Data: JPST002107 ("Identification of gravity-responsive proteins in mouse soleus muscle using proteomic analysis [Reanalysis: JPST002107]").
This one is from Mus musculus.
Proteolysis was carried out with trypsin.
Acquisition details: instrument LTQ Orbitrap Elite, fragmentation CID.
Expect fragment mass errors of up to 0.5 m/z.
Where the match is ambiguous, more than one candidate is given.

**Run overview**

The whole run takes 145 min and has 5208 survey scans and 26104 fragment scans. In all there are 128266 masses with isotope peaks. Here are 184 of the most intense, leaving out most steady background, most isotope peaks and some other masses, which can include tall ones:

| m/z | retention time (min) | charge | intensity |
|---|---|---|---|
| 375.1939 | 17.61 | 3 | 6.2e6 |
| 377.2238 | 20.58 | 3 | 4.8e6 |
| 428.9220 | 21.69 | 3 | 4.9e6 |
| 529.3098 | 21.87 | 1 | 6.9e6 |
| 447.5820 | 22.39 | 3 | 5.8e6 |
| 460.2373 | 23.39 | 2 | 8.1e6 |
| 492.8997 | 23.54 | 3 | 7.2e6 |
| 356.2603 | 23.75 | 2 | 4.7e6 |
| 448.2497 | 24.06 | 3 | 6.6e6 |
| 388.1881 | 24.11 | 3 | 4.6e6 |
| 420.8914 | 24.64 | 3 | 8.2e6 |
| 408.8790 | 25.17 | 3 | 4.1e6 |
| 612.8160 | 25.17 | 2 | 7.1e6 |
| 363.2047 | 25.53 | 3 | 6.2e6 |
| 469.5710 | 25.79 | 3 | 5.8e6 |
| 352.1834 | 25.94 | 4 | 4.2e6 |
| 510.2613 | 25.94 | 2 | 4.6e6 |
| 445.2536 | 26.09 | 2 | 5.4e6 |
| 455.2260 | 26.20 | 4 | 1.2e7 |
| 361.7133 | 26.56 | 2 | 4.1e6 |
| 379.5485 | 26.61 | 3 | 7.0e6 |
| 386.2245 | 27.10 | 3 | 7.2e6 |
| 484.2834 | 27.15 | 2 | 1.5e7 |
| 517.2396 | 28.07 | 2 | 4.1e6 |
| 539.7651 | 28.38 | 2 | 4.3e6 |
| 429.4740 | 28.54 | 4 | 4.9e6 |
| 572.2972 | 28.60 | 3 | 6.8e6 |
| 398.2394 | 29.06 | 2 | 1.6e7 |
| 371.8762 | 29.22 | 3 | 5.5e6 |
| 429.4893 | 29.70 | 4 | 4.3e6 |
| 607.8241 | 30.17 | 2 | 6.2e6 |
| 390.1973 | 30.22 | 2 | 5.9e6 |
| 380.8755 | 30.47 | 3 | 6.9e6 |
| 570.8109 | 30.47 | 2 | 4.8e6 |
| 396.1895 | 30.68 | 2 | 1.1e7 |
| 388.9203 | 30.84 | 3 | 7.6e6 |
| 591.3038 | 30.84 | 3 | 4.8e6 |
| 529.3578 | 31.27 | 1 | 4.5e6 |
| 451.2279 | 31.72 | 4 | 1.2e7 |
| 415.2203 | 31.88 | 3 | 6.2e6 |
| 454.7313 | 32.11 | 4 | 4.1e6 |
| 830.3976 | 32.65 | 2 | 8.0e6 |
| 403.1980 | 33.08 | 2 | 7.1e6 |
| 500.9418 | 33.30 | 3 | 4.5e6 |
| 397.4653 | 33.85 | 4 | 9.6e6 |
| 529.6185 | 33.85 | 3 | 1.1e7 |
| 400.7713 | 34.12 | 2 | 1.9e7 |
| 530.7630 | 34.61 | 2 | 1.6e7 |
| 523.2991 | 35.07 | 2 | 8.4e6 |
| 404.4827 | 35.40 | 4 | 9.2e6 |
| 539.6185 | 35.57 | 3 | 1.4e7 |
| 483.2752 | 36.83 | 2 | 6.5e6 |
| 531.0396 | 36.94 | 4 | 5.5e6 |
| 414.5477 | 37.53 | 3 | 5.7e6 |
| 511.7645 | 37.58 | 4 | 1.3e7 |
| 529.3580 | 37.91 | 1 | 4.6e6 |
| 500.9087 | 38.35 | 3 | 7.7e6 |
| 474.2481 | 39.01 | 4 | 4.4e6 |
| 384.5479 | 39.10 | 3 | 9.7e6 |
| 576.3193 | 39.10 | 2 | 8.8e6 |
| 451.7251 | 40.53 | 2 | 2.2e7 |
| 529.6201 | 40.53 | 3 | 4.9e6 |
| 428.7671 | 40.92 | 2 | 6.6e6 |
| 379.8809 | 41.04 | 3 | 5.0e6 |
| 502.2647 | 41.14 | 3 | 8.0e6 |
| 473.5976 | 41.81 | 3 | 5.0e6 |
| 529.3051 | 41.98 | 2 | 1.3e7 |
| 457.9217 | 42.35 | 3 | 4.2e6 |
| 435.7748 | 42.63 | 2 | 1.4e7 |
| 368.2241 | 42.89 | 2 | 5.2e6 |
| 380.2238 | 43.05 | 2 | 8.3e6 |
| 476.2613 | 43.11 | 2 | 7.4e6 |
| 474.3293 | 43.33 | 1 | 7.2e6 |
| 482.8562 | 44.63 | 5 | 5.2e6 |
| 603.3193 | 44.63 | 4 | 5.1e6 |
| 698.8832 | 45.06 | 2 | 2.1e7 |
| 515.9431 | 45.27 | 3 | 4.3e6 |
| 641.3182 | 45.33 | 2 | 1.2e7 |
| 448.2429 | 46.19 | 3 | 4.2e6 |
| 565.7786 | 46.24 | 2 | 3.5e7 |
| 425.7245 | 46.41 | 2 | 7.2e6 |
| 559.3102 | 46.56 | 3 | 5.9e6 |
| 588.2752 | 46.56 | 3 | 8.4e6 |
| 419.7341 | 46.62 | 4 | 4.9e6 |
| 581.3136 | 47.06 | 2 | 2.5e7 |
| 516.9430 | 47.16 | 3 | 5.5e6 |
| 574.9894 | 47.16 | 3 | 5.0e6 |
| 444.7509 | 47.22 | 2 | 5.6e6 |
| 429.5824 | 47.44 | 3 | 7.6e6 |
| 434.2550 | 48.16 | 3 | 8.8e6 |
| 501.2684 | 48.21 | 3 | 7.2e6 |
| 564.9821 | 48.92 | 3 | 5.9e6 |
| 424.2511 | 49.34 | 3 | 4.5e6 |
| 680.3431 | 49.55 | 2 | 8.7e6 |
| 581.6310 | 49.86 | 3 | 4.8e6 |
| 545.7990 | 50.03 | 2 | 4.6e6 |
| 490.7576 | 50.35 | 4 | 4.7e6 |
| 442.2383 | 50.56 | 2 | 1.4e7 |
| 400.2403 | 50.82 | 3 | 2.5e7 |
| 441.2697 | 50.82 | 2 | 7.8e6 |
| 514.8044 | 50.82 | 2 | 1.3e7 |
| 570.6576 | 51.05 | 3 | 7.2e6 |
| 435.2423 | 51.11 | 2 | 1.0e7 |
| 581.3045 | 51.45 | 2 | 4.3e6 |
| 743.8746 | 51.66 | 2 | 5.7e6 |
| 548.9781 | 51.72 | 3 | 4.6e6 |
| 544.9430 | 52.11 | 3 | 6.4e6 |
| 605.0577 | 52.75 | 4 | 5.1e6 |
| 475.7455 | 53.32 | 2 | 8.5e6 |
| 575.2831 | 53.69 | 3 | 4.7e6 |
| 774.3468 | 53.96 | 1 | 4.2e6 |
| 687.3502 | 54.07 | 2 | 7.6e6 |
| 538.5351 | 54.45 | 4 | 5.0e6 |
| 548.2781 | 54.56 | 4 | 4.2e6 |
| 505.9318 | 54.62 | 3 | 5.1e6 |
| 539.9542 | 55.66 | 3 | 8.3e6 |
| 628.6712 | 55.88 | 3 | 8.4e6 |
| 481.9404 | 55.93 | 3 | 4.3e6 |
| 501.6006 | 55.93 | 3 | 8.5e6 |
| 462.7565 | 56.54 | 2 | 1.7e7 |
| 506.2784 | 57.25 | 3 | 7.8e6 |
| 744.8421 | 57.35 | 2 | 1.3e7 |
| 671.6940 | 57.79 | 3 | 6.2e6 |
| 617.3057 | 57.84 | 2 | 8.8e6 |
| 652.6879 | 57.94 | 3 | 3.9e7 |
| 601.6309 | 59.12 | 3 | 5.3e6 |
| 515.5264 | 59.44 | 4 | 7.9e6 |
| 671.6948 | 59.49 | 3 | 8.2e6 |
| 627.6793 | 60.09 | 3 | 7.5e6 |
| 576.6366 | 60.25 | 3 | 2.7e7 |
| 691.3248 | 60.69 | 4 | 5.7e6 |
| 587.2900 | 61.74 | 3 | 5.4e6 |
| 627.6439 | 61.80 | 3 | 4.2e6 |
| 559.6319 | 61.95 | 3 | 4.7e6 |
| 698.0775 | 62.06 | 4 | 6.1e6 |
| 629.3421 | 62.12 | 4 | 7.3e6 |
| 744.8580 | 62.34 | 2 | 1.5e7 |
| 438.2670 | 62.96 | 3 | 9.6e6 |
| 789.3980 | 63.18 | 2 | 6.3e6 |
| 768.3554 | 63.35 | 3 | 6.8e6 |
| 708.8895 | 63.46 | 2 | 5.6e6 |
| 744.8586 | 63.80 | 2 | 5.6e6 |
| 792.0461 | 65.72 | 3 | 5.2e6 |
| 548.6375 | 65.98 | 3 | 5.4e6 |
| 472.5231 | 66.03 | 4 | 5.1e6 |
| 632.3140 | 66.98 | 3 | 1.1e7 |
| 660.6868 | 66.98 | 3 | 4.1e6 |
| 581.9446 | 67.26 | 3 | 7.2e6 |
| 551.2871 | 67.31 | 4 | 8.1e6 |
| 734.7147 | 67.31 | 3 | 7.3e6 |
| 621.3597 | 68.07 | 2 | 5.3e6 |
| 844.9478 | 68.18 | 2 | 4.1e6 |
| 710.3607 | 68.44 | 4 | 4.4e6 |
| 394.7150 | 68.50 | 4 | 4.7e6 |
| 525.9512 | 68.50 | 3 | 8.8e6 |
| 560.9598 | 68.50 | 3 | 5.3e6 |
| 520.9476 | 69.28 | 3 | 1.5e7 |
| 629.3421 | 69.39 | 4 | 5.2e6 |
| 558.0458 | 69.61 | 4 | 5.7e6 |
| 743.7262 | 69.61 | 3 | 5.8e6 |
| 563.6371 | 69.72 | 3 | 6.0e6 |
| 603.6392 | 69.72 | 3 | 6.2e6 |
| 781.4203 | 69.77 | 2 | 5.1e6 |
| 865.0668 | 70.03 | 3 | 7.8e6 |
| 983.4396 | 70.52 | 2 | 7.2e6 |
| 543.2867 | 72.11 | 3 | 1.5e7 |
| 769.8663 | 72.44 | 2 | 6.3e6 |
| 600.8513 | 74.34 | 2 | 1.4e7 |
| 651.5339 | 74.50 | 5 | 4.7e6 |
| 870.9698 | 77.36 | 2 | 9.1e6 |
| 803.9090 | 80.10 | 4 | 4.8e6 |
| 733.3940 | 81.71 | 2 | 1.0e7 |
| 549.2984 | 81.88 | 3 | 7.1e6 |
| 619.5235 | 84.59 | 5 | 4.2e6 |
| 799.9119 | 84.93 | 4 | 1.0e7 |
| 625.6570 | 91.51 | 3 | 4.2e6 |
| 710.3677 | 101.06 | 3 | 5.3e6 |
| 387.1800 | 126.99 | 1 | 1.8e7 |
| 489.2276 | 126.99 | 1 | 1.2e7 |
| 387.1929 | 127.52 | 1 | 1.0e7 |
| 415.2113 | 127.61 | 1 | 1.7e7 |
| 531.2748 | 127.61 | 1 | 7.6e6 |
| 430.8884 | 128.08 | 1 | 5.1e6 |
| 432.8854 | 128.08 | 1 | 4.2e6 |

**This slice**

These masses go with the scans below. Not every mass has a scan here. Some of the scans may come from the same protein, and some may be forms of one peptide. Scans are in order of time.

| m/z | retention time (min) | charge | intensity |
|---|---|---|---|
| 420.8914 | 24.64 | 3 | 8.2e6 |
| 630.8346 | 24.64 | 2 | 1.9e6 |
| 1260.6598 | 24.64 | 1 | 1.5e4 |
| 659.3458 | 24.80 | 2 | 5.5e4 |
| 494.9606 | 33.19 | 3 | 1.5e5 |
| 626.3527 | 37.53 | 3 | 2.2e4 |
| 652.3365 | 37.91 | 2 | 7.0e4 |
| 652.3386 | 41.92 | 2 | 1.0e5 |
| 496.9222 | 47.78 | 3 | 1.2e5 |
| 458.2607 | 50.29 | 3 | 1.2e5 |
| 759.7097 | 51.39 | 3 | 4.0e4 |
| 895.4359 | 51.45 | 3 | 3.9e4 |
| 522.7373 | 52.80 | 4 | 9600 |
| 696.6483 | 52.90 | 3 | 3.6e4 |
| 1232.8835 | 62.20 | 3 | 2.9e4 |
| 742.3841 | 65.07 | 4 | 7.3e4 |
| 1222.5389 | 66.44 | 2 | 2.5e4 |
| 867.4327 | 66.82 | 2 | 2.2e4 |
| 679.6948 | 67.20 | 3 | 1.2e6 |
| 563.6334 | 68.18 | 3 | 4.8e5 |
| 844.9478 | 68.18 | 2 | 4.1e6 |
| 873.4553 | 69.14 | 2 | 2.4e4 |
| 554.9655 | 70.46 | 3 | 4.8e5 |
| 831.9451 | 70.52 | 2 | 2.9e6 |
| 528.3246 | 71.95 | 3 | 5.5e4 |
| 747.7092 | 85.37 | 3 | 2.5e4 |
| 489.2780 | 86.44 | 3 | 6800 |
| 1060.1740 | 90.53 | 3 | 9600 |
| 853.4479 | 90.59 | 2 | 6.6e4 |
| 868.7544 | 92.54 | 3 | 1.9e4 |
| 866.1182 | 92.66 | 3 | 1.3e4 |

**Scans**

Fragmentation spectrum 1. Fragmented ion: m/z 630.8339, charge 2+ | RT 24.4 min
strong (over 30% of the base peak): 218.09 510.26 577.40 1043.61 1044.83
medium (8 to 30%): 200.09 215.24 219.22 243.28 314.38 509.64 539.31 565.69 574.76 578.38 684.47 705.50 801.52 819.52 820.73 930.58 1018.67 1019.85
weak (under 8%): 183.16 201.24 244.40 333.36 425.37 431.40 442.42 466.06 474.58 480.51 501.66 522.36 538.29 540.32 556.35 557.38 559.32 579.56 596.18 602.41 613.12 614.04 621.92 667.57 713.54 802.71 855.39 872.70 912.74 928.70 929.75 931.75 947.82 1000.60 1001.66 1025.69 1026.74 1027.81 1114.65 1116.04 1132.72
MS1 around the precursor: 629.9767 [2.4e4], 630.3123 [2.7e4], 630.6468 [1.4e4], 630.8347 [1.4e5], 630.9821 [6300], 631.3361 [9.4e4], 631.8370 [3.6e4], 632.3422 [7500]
Peak assignments: 218.09 = y2, 333.36 = y3, 577.40 = y5, 705.50 = y6, 819.52 = y7, 1018.67 = y9, 510.26 = y9++, 574.76 = y10++, 243.28 = b2, 314.38 = b3, 442.42 = b4, 556.35 = b5, 684.47 = b6, 928.70 = b8, 1043.61 = b9, 1114.65 = b10, 559.32 = y5-H2O, 801.52 = y7-H2O, 930.58 = y8-NH3, 1000.60 = y9-H2O, 1001.66 = y9-NH3, 425.37 = b4-NH3, 538.29 = b5-H2O, 539.31 = b5-NH3, 1025.69 = b9-H2O, 215.24 = a2, 621.92 = p-H2O++, 540.32 = b5-NH3 isotope, 557.38 = b5 isotope, 578.38 = y5 isotope, 802.71 = y7-H2O isotope, 931.75 = y8-NH3 isotope, 1019.85 = y9 isotope
Top candidate: IEAQNKPFDAK
Reliability: 0.99
Alternative assignments: -
Source protein: Myosin-1 (Myh1, Q5SX40) (or a close relative)

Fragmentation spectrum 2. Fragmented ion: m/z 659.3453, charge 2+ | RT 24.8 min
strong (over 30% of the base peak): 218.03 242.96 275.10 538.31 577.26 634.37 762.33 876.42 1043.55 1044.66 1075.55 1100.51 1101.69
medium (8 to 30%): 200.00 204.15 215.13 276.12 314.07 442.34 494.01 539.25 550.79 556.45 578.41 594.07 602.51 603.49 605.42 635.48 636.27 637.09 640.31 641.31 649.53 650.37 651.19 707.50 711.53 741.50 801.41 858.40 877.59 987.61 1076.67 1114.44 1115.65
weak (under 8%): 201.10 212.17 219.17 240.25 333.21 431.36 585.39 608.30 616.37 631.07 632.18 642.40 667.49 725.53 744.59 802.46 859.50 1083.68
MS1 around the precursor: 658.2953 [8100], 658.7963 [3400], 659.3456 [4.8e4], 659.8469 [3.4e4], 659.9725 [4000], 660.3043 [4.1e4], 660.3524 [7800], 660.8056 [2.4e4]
Relative to scan 1, the neutral mass is about 57.02 Da heavier. Recurring here: scan 1's b2, b3, b4, y2, y3 and y5. Shifted by that mass: scan 1's b6 to 741.50, b9 to 1100.51, y6 to 762.33, y7 to 876.42, y9 to 1075.55.
Peak assignments: 218.03 = y2, 333.21 = y3, 577.26 = y5, 762.33 = y6, 876.42 = y7, 1075.55 = y9, 242.96 = b2, 314.07 = b3, 442.34 = b4, 741.50 = b6, 1100.51 = b9, 550.79 = b9++, 858.40 = y7-H2O, 215.13 = a2, 538.31 = y9++ or b5-H2O, 578.41 = y5 isotope, 877.59 = y7 isotope, 1076.67 = y9 isotope, 1101.69 = b9 isotope
Top candidate: IEAQNK[Carbamidomethyl]PFDAK
Reliability: 0.70
Alternative assignments: -
Source protein: Myosin-1 (Myh1, Q5SX40) (or a close relative), if the peptide is right

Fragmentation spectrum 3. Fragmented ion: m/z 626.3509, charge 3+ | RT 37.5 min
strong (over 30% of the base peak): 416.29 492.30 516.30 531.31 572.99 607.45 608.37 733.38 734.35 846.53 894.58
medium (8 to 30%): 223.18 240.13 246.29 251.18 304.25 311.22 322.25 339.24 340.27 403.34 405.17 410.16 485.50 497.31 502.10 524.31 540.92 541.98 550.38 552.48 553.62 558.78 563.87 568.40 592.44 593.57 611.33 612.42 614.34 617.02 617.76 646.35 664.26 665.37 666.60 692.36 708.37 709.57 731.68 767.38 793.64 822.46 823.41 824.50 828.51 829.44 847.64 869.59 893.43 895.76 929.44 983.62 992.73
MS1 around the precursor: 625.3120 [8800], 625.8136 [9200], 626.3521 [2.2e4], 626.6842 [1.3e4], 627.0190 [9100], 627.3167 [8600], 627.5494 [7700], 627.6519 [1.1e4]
Peak assignments: 416.29 = y3, 531.31 = y4, 646.35 = y5, 733.38 = y6, 846.53 = y7, 983.62 = y8, 492.30 = y8++, 894.58 = b7, 516.30 = b8++, 572.99 = b9++, 563.87 = b9-H2O++, 607.45 = b10-H2O++, 734.35 = y6 isotope, 847.64 = y7 isotope, 895.76 = b7 isotope
Top candidate: [Carbamidomethyl]-RKPLNIDHLSDDKLR
Reliability: 0.35
Alternative assignments: RK[Carbamidomethyl]PLNIDHLSDDKLR (prob. 0.25); RKPLNID[Carbamidomethyl]HLSDDKLR (prob. 0.05)
These differ only in where the modification sits.
Source protein: Troponin T, fast skeletal muscle (Tnnt3, Q9QZ47), if the peptide is right

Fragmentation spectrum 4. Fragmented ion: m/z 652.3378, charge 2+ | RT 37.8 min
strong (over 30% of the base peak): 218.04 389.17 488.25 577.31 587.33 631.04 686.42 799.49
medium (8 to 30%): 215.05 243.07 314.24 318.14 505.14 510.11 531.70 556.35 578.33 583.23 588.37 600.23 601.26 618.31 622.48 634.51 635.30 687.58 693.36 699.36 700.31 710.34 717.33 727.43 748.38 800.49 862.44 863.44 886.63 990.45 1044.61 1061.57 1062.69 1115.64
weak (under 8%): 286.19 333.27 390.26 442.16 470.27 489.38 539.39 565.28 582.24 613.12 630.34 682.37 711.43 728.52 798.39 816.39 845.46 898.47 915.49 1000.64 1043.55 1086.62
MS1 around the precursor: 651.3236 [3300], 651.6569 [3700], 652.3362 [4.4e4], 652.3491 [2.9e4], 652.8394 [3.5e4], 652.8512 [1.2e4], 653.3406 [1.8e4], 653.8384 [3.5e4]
Relative to scan 1, the neutral mass is about 43.01 Da heavier. Shared peaks include scan 1's b2, b3, b4, b5, y2, y3 and y5. Shifted by that mass: scan 1's b6 to 727.43, b9 to 1086.62, y6 to 748.38, y7 to 862.44, y9 to 1061.57.
Peak assignments: 218.04 = y2, 333.27 = y3, 577.31 = y5, 748.38 = y6, 862.44 = y7, 990.45 = y8, 1061.57 = y9, 243.07 = b2, 314.24 = b3, 442.16 = b4, 556.35 = b5, 727.43 = b6, 1086.62 = b9, 845.46 = y7-NH3, 1043.55 = y9-H2O, 710.34 = b6-NH3, 215.05 = a2, 286.19 = a3, 699.36 = a6, 578.33 = y5 isotope, 711.43 = b6-NH3 isotope, 728.52 = b6 isotope, 863.44 = y7 isotope, 1062.69 = y9 isotope
Top candidate: IEAQNK[Carbamyl]PFDAK
Reliability: 0.90
Alternative assignments: -
Source protein: Myosin-1 (Myh1, Q5SX40) (or a close relative)

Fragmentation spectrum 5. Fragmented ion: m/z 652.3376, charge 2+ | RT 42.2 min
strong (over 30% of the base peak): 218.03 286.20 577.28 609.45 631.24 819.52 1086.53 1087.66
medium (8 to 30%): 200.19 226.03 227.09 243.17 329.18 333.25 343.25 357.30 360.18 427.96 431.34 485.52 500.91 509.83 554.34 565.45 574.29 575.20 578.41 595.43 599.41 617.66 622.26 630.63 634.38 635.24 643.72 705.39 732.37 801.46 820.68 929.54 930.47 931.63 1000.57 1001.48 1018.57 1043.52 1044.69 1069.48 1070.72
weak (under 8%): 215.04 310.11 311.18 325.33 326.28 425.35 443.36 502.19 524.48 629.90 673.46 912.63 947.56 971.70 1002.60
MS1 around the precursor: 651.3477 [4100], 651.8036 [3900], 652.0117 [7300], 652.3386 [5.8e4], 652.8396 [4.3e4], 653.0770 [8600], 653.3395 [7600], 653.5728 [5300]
Same precursor as scan 4, but 4 min later. A modification may sit on another residue here, which would move the fragments between the two sites. Recurring here: that scan's b9, y2, y3 and y5.
Peak assignments: 218.03 = y2, 333.25 = y3, 577.28 = y5, 705.39 = y6, 819.52 = y7, 947.56 = y8, 1018.57 = y9, 509.83 = y9++, 574.29 = y10++, 286.20 = b2, 357.30 = b3, 599.41 = b5, 971.70 = b8, 1086.53 = b9, 200.19 = y2-H2O, 801.46 = y7-H2O, 929.54 = y8-H2O, 930.47 = y8-NH3, 1000.57 = y9-H2O, 1069.48 = b9-NH3, 329.18 = a3, 578.41 = y5 isotope, 820.68 = y7 isotope, 931.63 = y8-NH3 isotope, 1087.66 = b9 isotope
Top candidate: [Carbamyl]-IEAQNKPFDAK
Reliability: 0.90
Alternative assignments: -
Source protein: Myosin-1 (Myh1, Q5SX40) (or a close relative)

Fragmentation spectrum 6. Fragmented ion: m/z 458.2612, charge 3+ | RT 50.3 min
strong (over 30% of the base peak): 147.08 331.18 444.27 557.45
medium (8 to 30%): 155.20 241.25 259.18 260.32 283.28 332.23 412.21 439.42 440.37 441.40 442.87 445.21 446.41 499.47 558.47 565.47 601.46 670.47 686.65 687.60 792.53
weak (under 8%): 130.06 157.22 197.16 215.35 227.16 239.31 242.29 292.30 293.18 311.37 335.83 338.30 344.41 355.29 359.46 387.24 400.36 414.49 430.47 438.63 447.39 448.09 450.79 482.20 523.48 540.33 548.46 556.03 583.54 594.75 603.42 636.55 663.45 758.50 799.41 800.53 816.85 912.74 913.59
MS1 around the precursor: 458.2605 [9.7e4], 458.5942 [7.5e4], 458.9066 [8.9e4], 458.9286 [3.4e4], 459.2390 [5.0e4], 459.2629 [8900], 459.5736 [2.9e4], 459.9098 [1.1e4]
Peak assignments: 147.08 = y1, 260.32 = y2, 331.18 = y3, 444.27 = y4, 686.65 = y6, 601.46 = y10++, 283.28 = b2-NH3, 412.21 = b3-NH3, 557.45 = y5 or b9++, 445.21 = y4 isotope, 687.60 = y6 isotope
Top candidate: [Carbamyl]-KKEEEELIALK
Reliability: 0.75
Alternative assignments: K[Carbamyl]KEEEELIALK (prob. 0.10)
These differ only in where the modification sits.
Source protein: Troponin T, fast skeletal muscle (Tnnt3, Q9QZ47) (or a close relative)

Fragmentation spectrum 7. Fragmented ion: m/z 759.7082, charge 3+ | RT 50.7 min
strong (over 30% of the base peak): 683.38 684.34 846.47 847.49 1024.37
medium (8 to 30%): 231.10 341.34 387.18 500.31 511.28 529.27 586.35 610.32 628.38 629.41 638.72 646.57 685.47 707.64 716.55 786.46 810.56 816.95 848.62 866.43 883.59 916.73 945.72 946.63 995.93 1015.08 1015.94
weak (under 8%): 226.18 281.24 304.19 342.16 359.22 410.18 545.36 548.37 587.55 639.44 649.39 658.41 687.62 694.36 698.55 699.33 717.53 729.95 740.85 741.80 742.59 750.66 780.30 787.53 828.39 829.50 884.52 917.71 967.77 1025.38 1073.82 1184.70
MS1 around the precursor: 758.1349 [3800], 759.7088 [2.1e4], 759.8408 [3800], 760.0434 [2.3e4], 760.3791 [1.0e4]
Peak assignments: 341.34 = y3, 586.35 = y5, 683.38 = y6, 511.28 = y13+++, 866.43 = y15++, 916.73 = y16++, 995.93 = y18++, 1024.37 = y19++, 231.10 = b2, 545.36 = b11++, 226.18 = y2-H2O, 1015.08 = y19-H2O++, 529.27 = b6-H2O, 628.38 = b7-H2O, 716.55 = y12++ or b14++, 846.47 = y7 or b9, 684.34 = y6 isotope
Top candidate: TEGGTTVTVKDDQVYPMNPPK
Reliability: 0.99
Alternative assignments: -
Source protein: Myosin-1 (Myh1, Q5SX40)

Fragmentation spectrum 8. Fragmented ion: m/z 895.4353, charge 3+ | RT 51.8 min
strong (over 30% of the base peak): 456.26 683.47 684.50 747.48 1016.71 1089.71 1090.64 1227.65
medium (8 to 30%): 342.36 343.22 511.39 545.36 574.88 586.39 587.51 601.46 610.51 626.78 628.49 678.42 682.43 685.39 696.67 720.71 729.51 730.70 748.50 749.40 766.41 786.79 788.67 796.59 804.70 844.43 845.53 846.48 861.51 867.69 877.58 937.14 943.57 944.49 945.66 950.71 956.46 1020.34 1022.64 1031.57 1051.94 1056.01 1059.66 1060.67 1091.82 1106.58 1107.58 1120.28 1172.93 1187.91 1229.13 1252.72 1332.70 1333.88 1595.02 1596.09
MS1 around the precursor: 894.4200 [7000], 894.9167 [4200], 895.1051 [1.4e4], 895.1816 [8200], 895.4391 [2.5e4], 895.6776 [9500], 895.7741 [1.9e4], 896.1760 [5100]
Peak assignments: 861.51 = y7, 1252.72 = y10, 1020.34 = y17++, 1120.28 = y19++, 1227.65 = y22++, 628.49 = b7-H2O, 545.36 = b11++ or y9++, 729.51 = y6-H2O or b8-H2O, 747.48 = y6 or b8, 1089.71 = y9 or b11
Top candidate: TEGGTTVTVKDDQ[Deamidated]VYPMNPPKYDK
Reliability: 0.65
Alternative assignments: TEGGTTVTVKDDQVYPMNPPKYDK as its M+1 isotope (prob. 0.10)
The 1 Da shift has two readings: isotope or deamidation.
Source protein: Myosin-1 (Myh1, Q5SX40), if the peptide is right

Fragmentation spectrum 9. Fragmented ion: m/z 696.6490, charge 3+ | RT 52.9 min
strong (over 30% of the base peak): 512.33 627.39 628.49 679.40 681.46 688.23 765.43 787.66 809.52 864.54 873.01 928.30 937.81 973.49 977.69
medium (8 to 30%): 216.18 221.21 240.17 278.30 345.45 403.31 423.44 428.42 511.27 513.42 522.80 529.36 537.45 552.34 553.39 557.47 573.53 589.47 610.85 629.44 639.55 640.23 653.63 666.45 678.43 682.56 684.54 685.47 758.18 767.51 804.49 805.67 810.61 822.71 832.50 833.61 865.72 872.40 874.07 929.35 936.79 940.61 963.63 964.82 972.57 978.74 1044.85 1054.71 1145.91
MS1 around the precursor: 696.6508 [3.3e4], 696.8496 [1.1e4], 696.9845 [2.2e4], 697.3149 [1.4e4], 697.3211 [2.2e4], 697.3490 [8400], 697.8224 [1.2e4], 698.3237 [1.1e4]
Peak assignments: 423.44 = y3, 552.34 = y4, 681.46 = y5, 809.52 = y6, 940.61 = y7, 1054.71 = y8, 872.40 = y14++, 972.57 = y16++, 216.18 = b2, 832.50 = b7, 833.61 = b14++, 685.47 = b6-H2O, 804.49 = a7, 963.63 = b8 or y16-H2O++, 553.39 = y4 isotope, 682.56 = y5 isotope, 810.61 = y6 isotope
Top candidate: [Carbamidomethyl]-SAETEKEMANMKEEFEK
Reliability: 0.85
Alternative assignments: -
Source protein: Myosin-1 (Myh1, Q5SX40)

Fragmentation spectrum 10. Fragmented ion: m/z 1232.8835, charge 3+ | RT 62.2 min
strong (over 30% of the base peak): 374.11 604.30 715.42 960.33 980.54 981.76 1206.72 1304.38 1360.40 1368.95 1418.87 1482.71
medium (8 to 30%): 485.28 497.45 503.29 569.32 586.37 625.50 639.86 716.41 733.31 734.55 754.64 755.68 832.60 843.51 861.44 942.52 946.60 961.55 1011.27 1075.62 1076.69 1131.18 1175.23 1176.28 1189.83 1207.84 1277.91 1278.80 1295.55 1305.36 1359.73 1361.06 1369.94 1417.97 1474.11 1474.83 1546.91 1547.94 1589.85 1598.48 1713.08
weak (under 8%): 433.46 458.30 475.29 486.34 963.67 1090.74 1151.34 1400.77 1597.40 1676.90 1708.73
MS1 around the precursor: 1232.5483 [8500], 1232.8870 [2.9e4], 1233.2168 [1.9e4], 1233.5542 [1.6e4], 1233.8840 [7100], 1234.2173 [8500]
Peak assignments: 497.45 = y4, 625.50 = y5, 754.64 = y6, 980.54 = y8, 1206.72 = y10, 604.30 = y10++, 1277.91 = y11, 832.60 = y14++, 946.60 = y16++, 1011.27 = y17++, 1075.62 = y18++, 1175.23 = y20++, 1304.38 = y22++, 1368.95 = y23++, 1546.91 = y26++, 1597.40 = y27++, 1151.34 = y29+++, 1090.74 = b9, 1676.90 = b14, 433.46 = y7-H2O++, 963.67 = y8-NH3, 1189.83 = y30+++ or y10-NH3, 1207.84 = y10 isotope, 1278.80 = y11 isotope
Top candidate: [Carbamyl]-SDEETEQVEEEAQEEEVQEEAPEPEEKPRPK
Reliability: 0.70
Alternative assignments: -
Source protein: a variant or close relative of Troponin T, fast skeletal muscle (Tnnt3, Q9QZ47), if the peptide is right

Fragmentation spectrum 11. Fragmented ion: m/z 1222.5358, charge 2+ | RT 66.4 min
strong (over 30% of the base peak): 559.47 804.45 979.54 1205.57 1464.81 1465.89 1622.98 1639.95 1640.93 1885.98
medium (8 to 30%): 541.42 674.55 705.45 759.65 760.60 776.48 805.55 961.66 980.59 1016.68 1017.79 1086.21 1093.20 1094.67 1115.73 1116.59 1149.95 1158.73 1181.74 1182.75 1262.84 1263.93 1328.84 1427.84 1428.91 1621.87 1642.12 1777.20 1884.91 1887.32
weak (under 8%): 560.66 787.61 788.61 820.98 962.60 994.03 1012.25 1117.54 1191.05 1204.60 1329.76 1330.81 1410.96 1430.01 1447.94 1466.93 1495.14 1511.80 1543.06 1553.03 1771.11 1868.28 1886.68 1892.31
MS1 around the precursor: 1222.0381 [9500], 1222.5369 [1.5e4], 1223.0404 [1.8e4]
Peak assignments: 559.47 = y4, 674.55 = y5, 805.55 = y6, 979.54 = y8, 1094.67 = y9, 1181.74 = y10, 1328.84 = y11, 1427.84 = y12, 1639.95 = y14, 804.45 = b6, 1016.68 = b8, 1115.73 = b9, 1262.84 = b10, 1464.81 = b12, 1884.91 = b16, 541.42 = y4-H2O, 961.66 = y8-H2O, 705.45 = y12-H2O++, 776.48 = a6 or b13++, 1621.87 = b14-NH3 or y14-H2O, 560.66 = y4 isotope, 980.59 = y8 isotope, 1017.79 = b8 isotope, 1116.59 = b9 isotope, 1329.76 = y11 isotope, 1428.91 = y12 isotope, 1640.93 = y14 isotope, 1885.98 = b16 isotope
Top candidate: FIYENHPDVFSDSSMDHFQK as its M+1 isotope
Reliability: 0.85
Alternative assignments: -
Source protein: Myozenin-1 (Myoz1, Q9JK37)

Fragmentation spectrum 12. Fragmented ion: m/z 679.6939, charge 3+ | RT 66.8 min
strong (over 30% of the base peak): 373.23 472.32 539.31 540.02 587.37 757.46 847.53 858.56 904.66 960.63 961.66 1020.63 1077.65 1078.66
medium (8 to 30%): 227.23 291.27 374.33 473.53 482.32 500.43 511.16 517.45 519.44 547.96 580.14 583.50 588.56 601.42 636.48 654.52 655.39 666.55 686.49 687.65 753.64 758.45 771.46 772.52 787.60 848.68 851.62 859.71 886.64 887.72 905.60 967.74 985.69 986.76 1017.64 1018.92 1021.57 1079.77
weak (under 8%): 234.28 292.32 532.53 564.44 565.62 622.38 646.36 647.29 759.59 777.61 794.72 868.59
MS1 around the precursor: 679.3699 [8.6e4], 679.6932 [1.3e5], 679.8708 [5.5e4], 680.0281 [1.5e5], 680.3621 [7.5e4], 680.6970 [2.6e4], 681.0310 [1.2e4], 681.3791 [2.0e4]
Peak assignments: 234.28 = y2, 519.44 = y4, 666.55 = y5, 851.62 = y7, 1077.65 = y9, 539.31 = y9++, 847.53 = b8, 960.63 = b9, 686.49 = b13++, 777.61 = y6-NH3, 373.23 = b3-H2O, 601.42 = b5-NH3, 374.33 = b3-H2O isotope, 848.68 = b8 isotope, 961.66 = b9 isotope, 1078.66 = y9 isotope
Top candidate: YKVLNASAIPEGQFID[Carbamidomethyl]SK
Reliability: 0.25
Alternative assignments: YKVLNASAIPEGQFIDSK[Carbamidomethyl] (prob. 0.15)
These differ only in where the modification sits.
Source protein: Myosin-1 (Myh1, Q5SX40) (or a close relative), if the peptide is right

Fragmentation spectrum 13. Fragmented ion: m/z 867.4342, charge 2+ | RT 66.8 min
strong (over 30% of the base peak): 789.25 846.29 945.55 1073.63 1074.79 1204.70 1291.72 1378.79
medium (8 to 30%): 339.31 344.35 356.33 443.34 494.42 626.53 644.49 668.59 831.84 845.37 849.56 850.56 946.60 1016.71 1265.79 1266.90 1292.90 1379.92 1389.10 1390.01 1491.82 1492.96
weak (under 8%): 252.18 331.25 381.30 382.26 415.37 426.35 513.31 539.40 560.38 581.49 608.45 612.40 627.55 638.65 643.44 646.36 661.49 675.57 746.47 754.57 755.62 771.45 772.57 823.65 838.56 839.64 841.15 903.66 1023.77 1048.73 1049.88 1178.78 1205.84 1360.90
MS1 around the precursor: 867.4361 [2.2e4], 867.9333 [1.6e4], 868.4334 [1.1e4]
Peak assignments: 331.25 = y3, 494.42 = y4, 581.49 = y5, 668.59 = y6, 945.55 = y8, 1016.71 = y9, 1073.63 = y10, 1204.70 = y11, 1291.72 = y12, 646.36 = y12++, 1378.79 = y13, 1491.82 = y14, 746.47 = y14++, 356.33 = b3, 443.34 = b4, 661.49 = b6, 903.66 = b9, 339.31 = b3-NH3, 426.35 = b4-NH3, 513.31 = b5-NH3, 643.44 = b6-H2O, 644.49 = b6-NH3, 771.45 = b8-H2O, 772.57 = b8-NH3, 1048.73 = b10-H2O, 415.37 = a4, 946.60 = y8 isotope, 1074.79 = y10 isotope, 1205.84 = y11 isotope, 1292.90 = y12 isotope, 1379.92 = y13 isotope, 1492.96 = y14 isotope
Top candidate: [Carbamyl]-KALSSMGANYSSYLAK
Reliability: 0.80
Alternative assignments: K[Carbamyl]ALSSMGANYSSYLAK (prob. 0.05)
These differ only in where the modification sits.
Source protein: Troponin T, fast skeletal muscle (Tnnt3, Q9QZ47)

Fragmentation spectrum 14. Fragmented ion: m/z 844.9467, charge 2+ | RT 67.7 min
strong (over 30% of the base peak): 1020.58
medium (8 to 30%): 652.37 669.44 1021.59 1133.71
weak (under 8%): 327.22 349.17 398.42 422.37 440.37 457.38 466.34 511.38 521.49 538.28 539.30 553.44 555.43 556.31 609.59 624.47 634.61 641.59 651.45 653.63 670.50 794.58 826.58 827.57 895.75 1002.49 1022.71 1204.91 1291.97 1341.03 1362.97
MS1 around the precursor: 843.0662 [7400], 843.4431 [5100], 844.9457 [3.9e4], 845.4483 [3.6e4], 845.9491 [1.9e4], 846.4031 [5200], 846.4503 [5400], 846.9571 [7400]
Peak assignments: 609.59 = y5, 794.58 = y7, 1020.58 = y9, 1133.71 = y10, 1204.91 = y11, 1291.97 = y12, 556.31 = b6, 669.44 = b7, 1002.49 = y9-H2O, 538.28 = b6-H2O, 539.30 = b6-NH3, 651.45 = b7-H2O, 652.37 = b7-NH3, 670.50 = b7 isotope, 1021.59 = y9 isotope
Top candidate: VLNASAIPEGQFIDSK
Reliability: 0.99
Alternative assignments: -
Source protein: Myosin-1 (Myh1, Q5SX40) (or a close relative)

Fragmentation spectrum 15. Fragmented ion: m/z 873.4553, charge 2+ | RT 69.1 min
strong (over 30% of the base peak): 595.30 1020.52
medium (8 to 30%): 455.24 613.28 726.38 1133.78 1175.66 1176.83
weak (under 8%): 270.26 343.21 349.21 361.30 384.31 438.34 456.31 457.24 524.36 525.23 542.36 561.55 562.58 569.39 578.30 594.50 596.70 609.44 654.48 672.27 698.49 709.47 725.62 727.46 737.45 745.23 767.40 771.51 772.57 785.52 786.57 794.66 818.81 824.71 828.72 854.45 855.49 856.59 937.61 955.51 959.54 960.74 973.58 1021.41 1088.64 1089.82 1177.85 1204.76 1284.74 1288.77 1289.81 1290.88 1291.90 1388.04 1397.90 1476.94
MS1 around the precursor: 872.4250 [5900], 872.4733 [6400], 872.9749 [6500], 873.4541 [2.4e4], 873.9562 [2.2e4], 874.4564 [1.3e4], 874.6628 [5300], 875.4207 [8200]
Compared with scan 14, the neutral mass is about 57.02 Da heavier. The peaks in common include that scan's y7, y9, y10 and y11. Shifted by that mass: that scan's b6 to 613.28, b7 to 726.38.
Peak assignments: 349.21 = y3, 737.45 = y6, 794.66 = y7, 1020.52 = y9, 1133.78 = y10, 1204.76 = y11, 1476.94 = y14, 384.31 = b3, 455.24 = b4, 542.36 = b5, 613.28 = b6, 726.38 = b7, 1284.74 = b12, 1397.90 = b13, 524.36 = b5-H2O, 595.30 = b6-H2O, 698.49 = a7, 456.31 = b4 isotope, 727.46 = b7 isotope, 1021.41 = y9 isotope
Top candidate: [Carbamidomethyl]-VLNASAIPEGQFIDSK
Reliability: 0.70
Alternative assignments: -
Source protein: Myosin-1 (Myh1, Q5SX40) (or a close relative), if the peptide is right

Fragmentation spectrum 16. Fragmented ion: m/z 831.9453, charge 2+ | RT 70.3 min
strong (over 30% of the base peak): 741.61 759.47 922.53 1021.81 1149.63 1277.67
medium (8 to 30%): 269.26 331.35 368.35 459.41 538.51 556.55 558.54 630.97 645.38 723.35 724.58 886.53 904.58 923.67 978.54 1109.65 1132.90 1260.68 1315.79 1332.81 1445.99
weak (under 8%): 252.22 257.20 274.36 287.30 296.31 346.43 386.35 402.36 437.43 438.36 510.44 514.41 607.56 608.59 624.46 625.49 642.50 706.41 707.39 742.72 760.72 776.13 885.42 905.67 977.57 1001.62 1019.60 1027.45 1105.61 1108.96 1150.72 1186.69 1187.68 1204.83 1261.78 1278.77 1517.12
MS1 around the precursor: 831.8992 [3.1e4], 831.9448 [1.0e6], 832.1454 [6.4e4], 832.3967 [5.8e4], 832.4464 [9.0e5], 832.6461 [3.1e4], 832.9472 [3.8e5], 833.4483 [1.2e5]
Peak assignments: 331.35 = y3, 402.36 = y4, 459.41 = y5, 558.54 = y6, 645.38 = y7, 759.47 = y8, 922.53 = y9, 1021.81 = y10, 1149.63 = y11, 1277.67 = y12, 287.30 = b3, 386.35 = b4, 514.41 = b5, 642.50 = b6, 741.61 = b7, 904.58 = b8, 1105.61 = b10, 1204.83 = b11, 1332.81 = b13, 1445.99 = b14, 1517.12 = b15, 1260.68 = y12-NH3, 269.26 = b3-H2O, 368.35 = b4-H2O, 624.46 = b6-H2O, 625.49 = b6-NH3, 723.35 = b7-H2O, 886.53 = b8-H2O, 1001.62 = b9-NH3, 1186.69 = b11-H2O, 1315.79 = b13-NH3, 742.72 = b7 isotope, 923.67 = y9 isotope, 1150.72 = y11 isotope, 1278.77 = y12 isotope
Top candidate: GQTVQQVYNSVGALAK
Reliability: 0.99
Alternative assignments: -
Source protein: Myosin-1 (Myh1, Q5SX40) (or a close relative)

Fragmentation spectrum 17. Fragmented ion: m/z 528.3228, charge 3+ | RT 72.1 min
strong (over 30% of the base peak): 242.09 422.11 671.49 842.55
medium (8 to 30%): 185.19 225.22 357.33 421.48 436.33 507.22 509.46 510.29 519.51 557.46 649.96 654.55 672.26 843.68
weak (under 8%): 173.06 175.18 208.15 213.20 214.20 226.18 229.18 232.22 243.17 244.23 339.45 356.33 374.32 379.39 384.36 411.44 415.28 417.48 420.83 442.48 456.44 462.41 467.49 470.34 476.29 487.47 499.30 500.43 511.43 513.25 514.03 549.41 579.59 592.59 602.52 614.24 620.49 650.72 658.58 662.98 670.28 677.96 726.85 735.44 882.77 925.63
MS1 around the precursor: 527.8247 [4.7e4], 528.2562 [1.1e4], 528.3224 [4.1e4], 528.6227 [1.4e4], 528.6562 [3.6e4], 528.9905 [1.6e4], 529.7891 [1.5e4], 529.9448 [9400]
Peak assignments: 658.58 = y5, 557.46 = y9++, 614.24 = y10++, 671.49 = y11++, 242.09 = b2, 357.33 = b3, 470.34 = b4, 925.63 = b8, 225.22 = b2-NH3
Top candidate: LQDLVDKLQVK[Carbamidomethyl]VK
Reliability: 0.30
Alternative assignments: LQDLVD[Carbamidomethyl]KLQVKVK (prob. 0.25); LQDLVDK[Carbamidomethyl]LQVKVK (prob. 0.15)
These differ only in where the modification sits.
Source protein: Myosin-3 (Myh3, P13541), if the peptide is right

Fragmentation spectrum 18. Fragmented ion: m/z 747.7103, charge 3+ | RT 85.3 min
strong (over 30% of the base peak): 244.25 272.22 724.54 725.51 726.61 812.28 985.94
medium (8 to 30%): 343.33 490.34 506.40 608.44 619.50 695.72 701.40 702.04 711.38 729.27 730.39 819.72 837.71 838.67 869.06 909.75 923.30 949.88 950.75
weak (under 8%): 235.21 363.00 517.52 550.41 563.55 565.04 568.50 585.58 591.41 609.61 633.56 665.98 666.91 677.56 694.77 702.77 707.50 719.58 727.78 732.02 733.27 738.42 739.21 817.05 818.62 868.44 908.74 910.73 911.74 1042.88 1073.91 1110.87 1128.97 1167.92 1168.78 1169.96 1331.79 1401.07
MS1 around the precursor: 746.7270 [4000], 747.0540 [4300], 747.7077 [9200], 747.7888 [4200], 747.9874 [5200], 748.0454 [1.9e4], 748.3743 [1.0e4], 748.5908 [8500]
Peak assignments: 1331.79 = y16, 812.28 = y19++, 949.88 = y21++, 985.94 = y22++, 272.22 = b2, 343.33 = b3, 506.40 = b4, 619.50 = b5, 633.56 = b13++, 724.54 = b15-H2O++, 244.25 = a2, 591.41 = a5
Top candidate: [Carbamidomethyl]-TLAYLFSGAAAAAEAESGGGGGKK
Reliability: 0.35
Alternative assignments: -
Source protein: Myosin-1 (Myh1, Q5SX40), if the peptide is right

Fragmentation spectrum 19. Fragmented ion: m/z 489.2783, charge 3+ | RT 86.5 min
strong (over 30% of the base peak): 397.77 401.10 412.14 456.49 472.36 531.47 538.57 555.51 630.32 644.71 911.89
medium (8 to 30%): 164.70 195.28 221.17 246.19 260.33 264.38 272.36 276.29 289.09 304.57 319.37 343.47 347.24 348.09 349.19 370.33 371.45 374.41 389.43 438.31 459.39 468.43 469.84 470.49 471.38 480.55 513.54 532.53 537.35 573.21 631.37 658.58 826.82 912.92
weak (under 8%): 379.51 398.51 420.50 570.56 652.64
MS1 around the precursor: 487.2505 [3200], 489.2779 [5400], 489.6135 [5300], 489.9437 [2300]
Peak assignments: nothing assigned
Top candidate: no confident match

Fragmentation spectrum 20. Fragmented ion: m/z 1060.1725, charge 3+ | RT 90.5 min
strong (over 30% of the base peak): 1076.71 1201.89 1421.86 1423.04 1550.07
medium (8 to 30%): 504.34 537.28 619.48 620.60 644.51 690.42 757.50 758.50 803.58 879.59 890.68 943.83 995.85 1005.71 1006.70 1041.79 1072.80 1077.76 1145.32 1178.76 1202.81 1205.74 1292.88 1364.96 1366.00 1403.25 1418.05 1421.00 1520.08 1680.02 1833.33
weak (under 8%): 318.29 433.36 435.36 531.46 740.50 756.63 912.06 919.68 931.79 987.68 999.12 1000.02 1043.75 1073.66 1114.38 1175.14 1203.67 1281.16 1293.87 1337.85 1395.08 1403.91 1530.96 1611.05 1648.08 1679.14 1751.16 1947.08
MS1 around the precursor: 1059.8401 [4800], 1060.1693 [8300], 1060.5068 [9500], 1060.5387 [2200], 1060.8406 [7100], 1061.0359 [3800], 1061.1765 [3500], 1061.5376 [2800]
Peak assignments: 433.36 = y3, 504.34 = y4, 619.48 = y5, 803.58 = y7, 890.68 = y8, 1005.71 = y9, 1076.71 = y10, 1205.74 = y11, 1292.88 = y12, 1421.00 = y13, 1520.08 = y14, 1648.08 = y15, 318.29 = b3, 531.46 = b9++, 1418.05 = b12, 1530.96 = b13, 879.59 = b15++, 943.83 = b16++, 1337.85 = b24++, 1403.91 = y13-NH3, 1421.86 = y25-H2O++, 1043.75 = b9-H2O, 919.68 = a8, 690.42 = y6 or b6, 620.60 = y5 isotope, 1077.76 = y10 isotope, 1293.87 = y12 isotope
Top candidate: M[Oxidation]VALMQEKNDLQLQVQSEADSLADAEER as its M+1 isotope
Reliability: 0.45
Alternative assignments: M[Oxidation]VALMQEKNDLQLQVQ[Deamidated]SEADSLADAEER (prob. 0.15); M[Oxidation]VALMQEKNDLQLQ[Deamidated]VQSEADSLADAEER (prob. 0.10); M[Oxidation]VALMQEKN[Deamidated]DLQLQVQSEADSLADAEER (prob. 0.10)
Source protein: Myosin-1 (Myh1, Q5SX40), if the peptide is right

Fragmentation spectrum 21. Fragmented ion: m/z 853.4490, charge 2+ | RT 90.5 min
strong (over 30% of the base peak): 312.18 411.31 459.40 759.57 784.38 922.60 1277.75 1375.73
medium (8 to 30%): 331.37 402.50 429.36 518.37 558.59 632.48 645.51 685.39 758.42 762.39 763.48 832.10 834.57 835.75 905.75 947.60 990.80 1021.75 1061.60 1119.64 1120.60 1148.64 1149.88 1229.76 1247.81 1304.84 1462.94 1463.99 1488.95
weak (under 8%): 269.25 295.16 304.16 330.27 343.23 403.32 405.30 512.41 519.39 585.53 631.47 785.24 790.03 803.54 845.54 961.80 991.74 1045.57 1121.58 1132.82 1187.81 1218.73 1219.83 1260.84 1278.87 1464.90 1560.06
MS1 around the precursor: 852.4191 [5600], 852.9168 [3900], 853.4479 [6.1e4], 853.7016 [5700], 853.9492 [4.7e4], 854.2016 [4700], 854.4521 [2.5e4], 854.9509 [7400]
Relative to scan 16, this peptide measures about 43.01 Da heavier. The peaks in common include scan 16's y5, y6, y7, y8, y9, y10, y11 and y12. Moved by the same mass: scan 16's b3 to 330.27, b4 to 429.36, b6 to 685.39, b7 to 784.38, b8 to 947.60.
Peak assignments: 331.37 = y3, 402.50 = y4, 459.40 = y5, 558.59 = y6, 645.51 = y7, 759.57 = y8, 922.60 = y9, 1021.75 = y10, 1149.88 = y11, 1277.75 = y12, 803.54 = y15++, 330.27 = b3, 429.36 = b4, 685.39 = b6, 784.38 = b7, 947.60 = b8, 1061.60 = b9, 1148.64 = b10, 1247.81 = b11, 1304.84 = b12, 1375.73 = b13, 1488.95 = b14, 1560.06 = b15, 1132.82 = y11-NH3, 1260.84 = y12-NH3, 312.18 = b3-H2O, 411.31 = b4-H2O, 1229.76 = b11-H2O, 403.32 = y4 isotope, 785.24 = b7 isotope, 1278.87 = y12 isotope
Top candidate: [Carbamyl]-GQTVQQVYNSVGALAK
Reliability: 0.90
Alternative assignments: -
Source protein: Myosin-1 (Myh1, Q5SX40) (or a close relative)

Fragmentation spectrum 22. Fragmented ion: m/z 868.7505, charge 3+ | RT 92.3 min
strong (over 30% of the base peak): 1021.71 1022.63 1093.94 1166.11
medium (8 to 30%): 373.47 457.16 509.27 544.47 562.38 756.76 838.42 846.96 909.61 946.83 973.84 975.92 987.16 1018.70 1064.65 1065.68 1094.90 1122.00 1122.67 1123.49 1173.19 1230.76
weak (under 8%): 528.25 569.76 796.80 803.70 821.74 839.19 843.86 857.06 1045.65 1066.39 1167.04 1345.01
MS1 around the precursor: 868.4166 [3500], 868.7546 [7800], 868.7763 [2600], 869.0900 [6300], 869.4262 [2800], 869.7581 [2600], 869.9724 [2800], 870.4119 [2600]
Peak assignments: 1018.70 = y9, 973.84 = y18++, 1065.68 = y20++, 1093.94 = y21++, 1122.67 = y22++, 1166.11 = y23++, 1230.76 = y24++, 562.38 = b7, 457.16 = b6-H2O
Top candidate: SGESGGSPGEASILDELKTDLQ[Deamidated]GEAR
Reliability: 0.75
Alternative assignments: -
Source protein: Smoothelin-like protein 1 (Smtnl1, Q99LM3), if the peptide is right

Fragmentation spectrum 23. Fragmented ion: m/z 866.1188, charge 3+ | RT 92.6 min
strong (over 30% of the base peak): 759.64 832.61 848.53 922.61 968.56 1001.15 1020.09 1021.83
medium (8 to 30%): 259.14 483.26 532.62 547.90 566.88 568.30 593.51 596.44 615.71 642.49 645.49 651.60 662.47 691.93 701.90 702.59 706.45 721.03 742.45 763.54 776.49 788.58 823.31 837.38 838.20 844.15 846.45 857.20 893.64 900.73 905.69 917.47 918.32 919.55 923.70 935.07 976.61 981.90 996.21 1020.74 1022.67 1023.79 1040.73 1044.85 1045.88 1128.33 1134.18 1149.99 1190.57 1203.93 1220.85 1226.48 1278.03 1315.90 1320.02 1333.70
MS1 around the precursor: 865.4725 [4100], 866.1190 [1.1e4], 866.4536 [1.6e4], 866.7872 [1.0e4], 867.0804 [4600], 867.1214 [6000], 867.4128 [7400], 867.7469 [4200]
Peak assignments: 759.64 = y8, 922.61 = y9, 1021.83 = y10, 1149.99 = y11, 1278.03 = y12, 776.49 = y21+++, 662.47 = b6, 763.54 = b7, 1320.02 = b12, 788.58 = b14++, 838.20 = b15++, 976.61 = b17++, 1020.09 = b18++, 1190.57 = b22++, 905.69 = y9-NH3, 645.49 = y7 or b6-NH3, 1220.85 = b11 or y22++, 923.70 = y9 isotope, 1022.67 = y10 isotope
Top candidate: VGNEYVTK[Carbamyl]GQTVQQVYNSVGALAK
Reliability: 0.40
Alternative assignments: -
Source protein: Myosin-1 (Myh1, Q5SX40) (or a close relative), if the peptide is right

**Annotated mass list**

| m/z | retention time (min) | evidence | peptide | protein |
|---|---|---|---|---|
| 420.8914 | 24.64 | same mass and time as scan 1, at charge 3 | IEAQNKPFDAK | Myh1 (or a close relative) |
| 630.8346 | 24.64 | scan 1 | IEAQNKPFDAK | Myh1 (or a close relative) |
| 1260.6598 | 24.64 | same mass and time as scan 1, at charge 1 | IEAQNKPFDAK | Myh1 (or a close relative) |
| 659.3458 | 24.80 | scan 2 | IEAQNK[Carbamidomethyl]PFDAK (uncertain) | Myh1 (or a close relative), if the peptide is right |
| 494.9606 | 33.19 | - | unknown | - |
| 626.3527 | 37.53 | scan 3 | [Carbamidomethyl]-RKPLNIDHLSDDKLR (only a guess) | Tnnt3, if the peptide is right |
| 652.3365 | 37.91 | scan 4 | IEAQNK[Carbamyl]PFDAK | Myh1 (or a close relative) |
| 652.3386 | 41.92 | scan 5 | [Carbamyl]-IEAQNKPFDAK | Myh1 (or a close relative) |
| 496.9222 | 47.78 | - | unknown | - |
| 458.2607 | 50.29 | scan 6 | [Carbamyl]-KKEEEELIALK (site uncertain) | Tnnt3 (or a close relative) |
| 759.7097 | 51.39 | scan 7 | TEGGTTVTVKDDQVYPMNPPK | Myh1 |
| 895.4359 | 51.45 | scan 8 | TEGGTTVTVKDDQ[Deamidated]VYPMNPPKYDK (uncertain) | Myh1, if the peptide is right |
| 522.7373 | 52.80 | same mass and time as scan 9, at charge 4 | [Carbamidomethyl]-SAETEKEMANMKEEFEK | Myh1 |
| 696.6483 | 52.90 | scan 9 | [Carbamidomethyl]-SAETEKEMANMKEEFEK | Myh1 |
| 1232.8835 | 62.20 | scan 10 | [Carbamyl]-SDEETEQVEEEAQEEEVQEEAPEPEEKPRPK (uncertain) | a variant or close relative of Tnnt3, if the peptide is right |
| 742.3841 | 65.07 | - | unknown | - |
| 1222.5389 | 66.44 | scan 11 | FIYENHPDVFSDSSMDHFQK as its M+1 isotope | Myoz1 |
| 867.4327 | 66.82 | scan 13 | [Carbamyl]-KALSSMGANYSSYLAK (site uncertain) | Tnnt3 |
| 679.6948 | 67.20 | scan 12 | YKVLNASAIPEGQFID[Carbamidomethyl]SK (only a guess) | Myh1 (or a close relative), if the peptide is right |
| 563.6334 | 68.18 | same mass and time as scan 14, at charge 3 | VLNASAIPEGQFIDSK | Myh1 (or a close relative) |
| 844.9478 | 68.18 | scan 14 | VLNASAIPEGQFIDSK | Myh1 (or a close relative) |
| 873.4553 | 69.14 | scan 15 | [Carbamidomethyl]-VLNASAIPEGQFIDSK (uncertain) | Myh1 (or a close relative), if the peptide is right |
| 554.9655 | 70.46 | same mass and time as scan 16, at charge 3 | GQTVQQVYNSVGALAK | Myh1 (or a close relative) |
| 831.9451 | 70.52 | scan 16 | GQTVQQVYNSVGALAK | Myh1 (or a close relative) |
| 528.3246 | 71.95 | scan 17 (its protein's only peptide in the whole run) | LQDLVDKLQVK[Carbamidomethyl]VK (only a guess) | Myh3, if the peptide is right (rests on one peptide) |
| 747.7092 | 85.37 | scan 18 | [Carbamidomethyl]-TLAYLFSGAAAAAEAESGGGGGKK (only a guess) | Myh1, if the peptide is right |
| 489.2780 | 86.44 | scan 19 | unknown | - |
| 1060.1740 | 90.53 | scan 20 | M[Oxidation]VALMQEKNDLQLQVQSEADSLADAEER as its M+1 isotope (only a guess) | Myh1, if the peptide is right |
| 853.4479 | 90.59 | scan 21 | [Carbamyl]-GQTVQQVYNSVGALAK | Myh1 (or a close relative) |
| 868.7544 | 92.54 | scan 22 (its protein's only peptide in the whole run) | SGESGGSPGEASILDELKTDLQ[Deamidated]GEAR (uncertain) | Smtnl1, if the peptide is right (rests on one peptide) |
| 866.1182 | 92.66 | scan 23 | VGNEYVTK[Carbamyl]GQTVQQVYNSVGALAK (only a guess) | Myh1 (or a close relative), if the peptide is right |

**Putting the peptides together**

- Scans 1, 4, 5, 7, 9, 14, 16 and 21: 5 peptides of Myosin-1 (Myh1, Q5SX40). These scans cover residues 25-35, 64-84, 417-432, 731-746 and 849-865 of its 1942 residues. 3 of the peptides could also come from a close relative. Scans 2, 8, 12, 15, 18, 20 and 23 may belong here too.
- Scans 6 and 13: 2 peptides of Troponin T, fast skeletal muscle (Tnnt3, Q9QZ47). These scans cover residues 97-107 and 159-174 of its 272 residues. 1 of the peptides could also come from a close relative. Scans 3 and 10 may belong here too.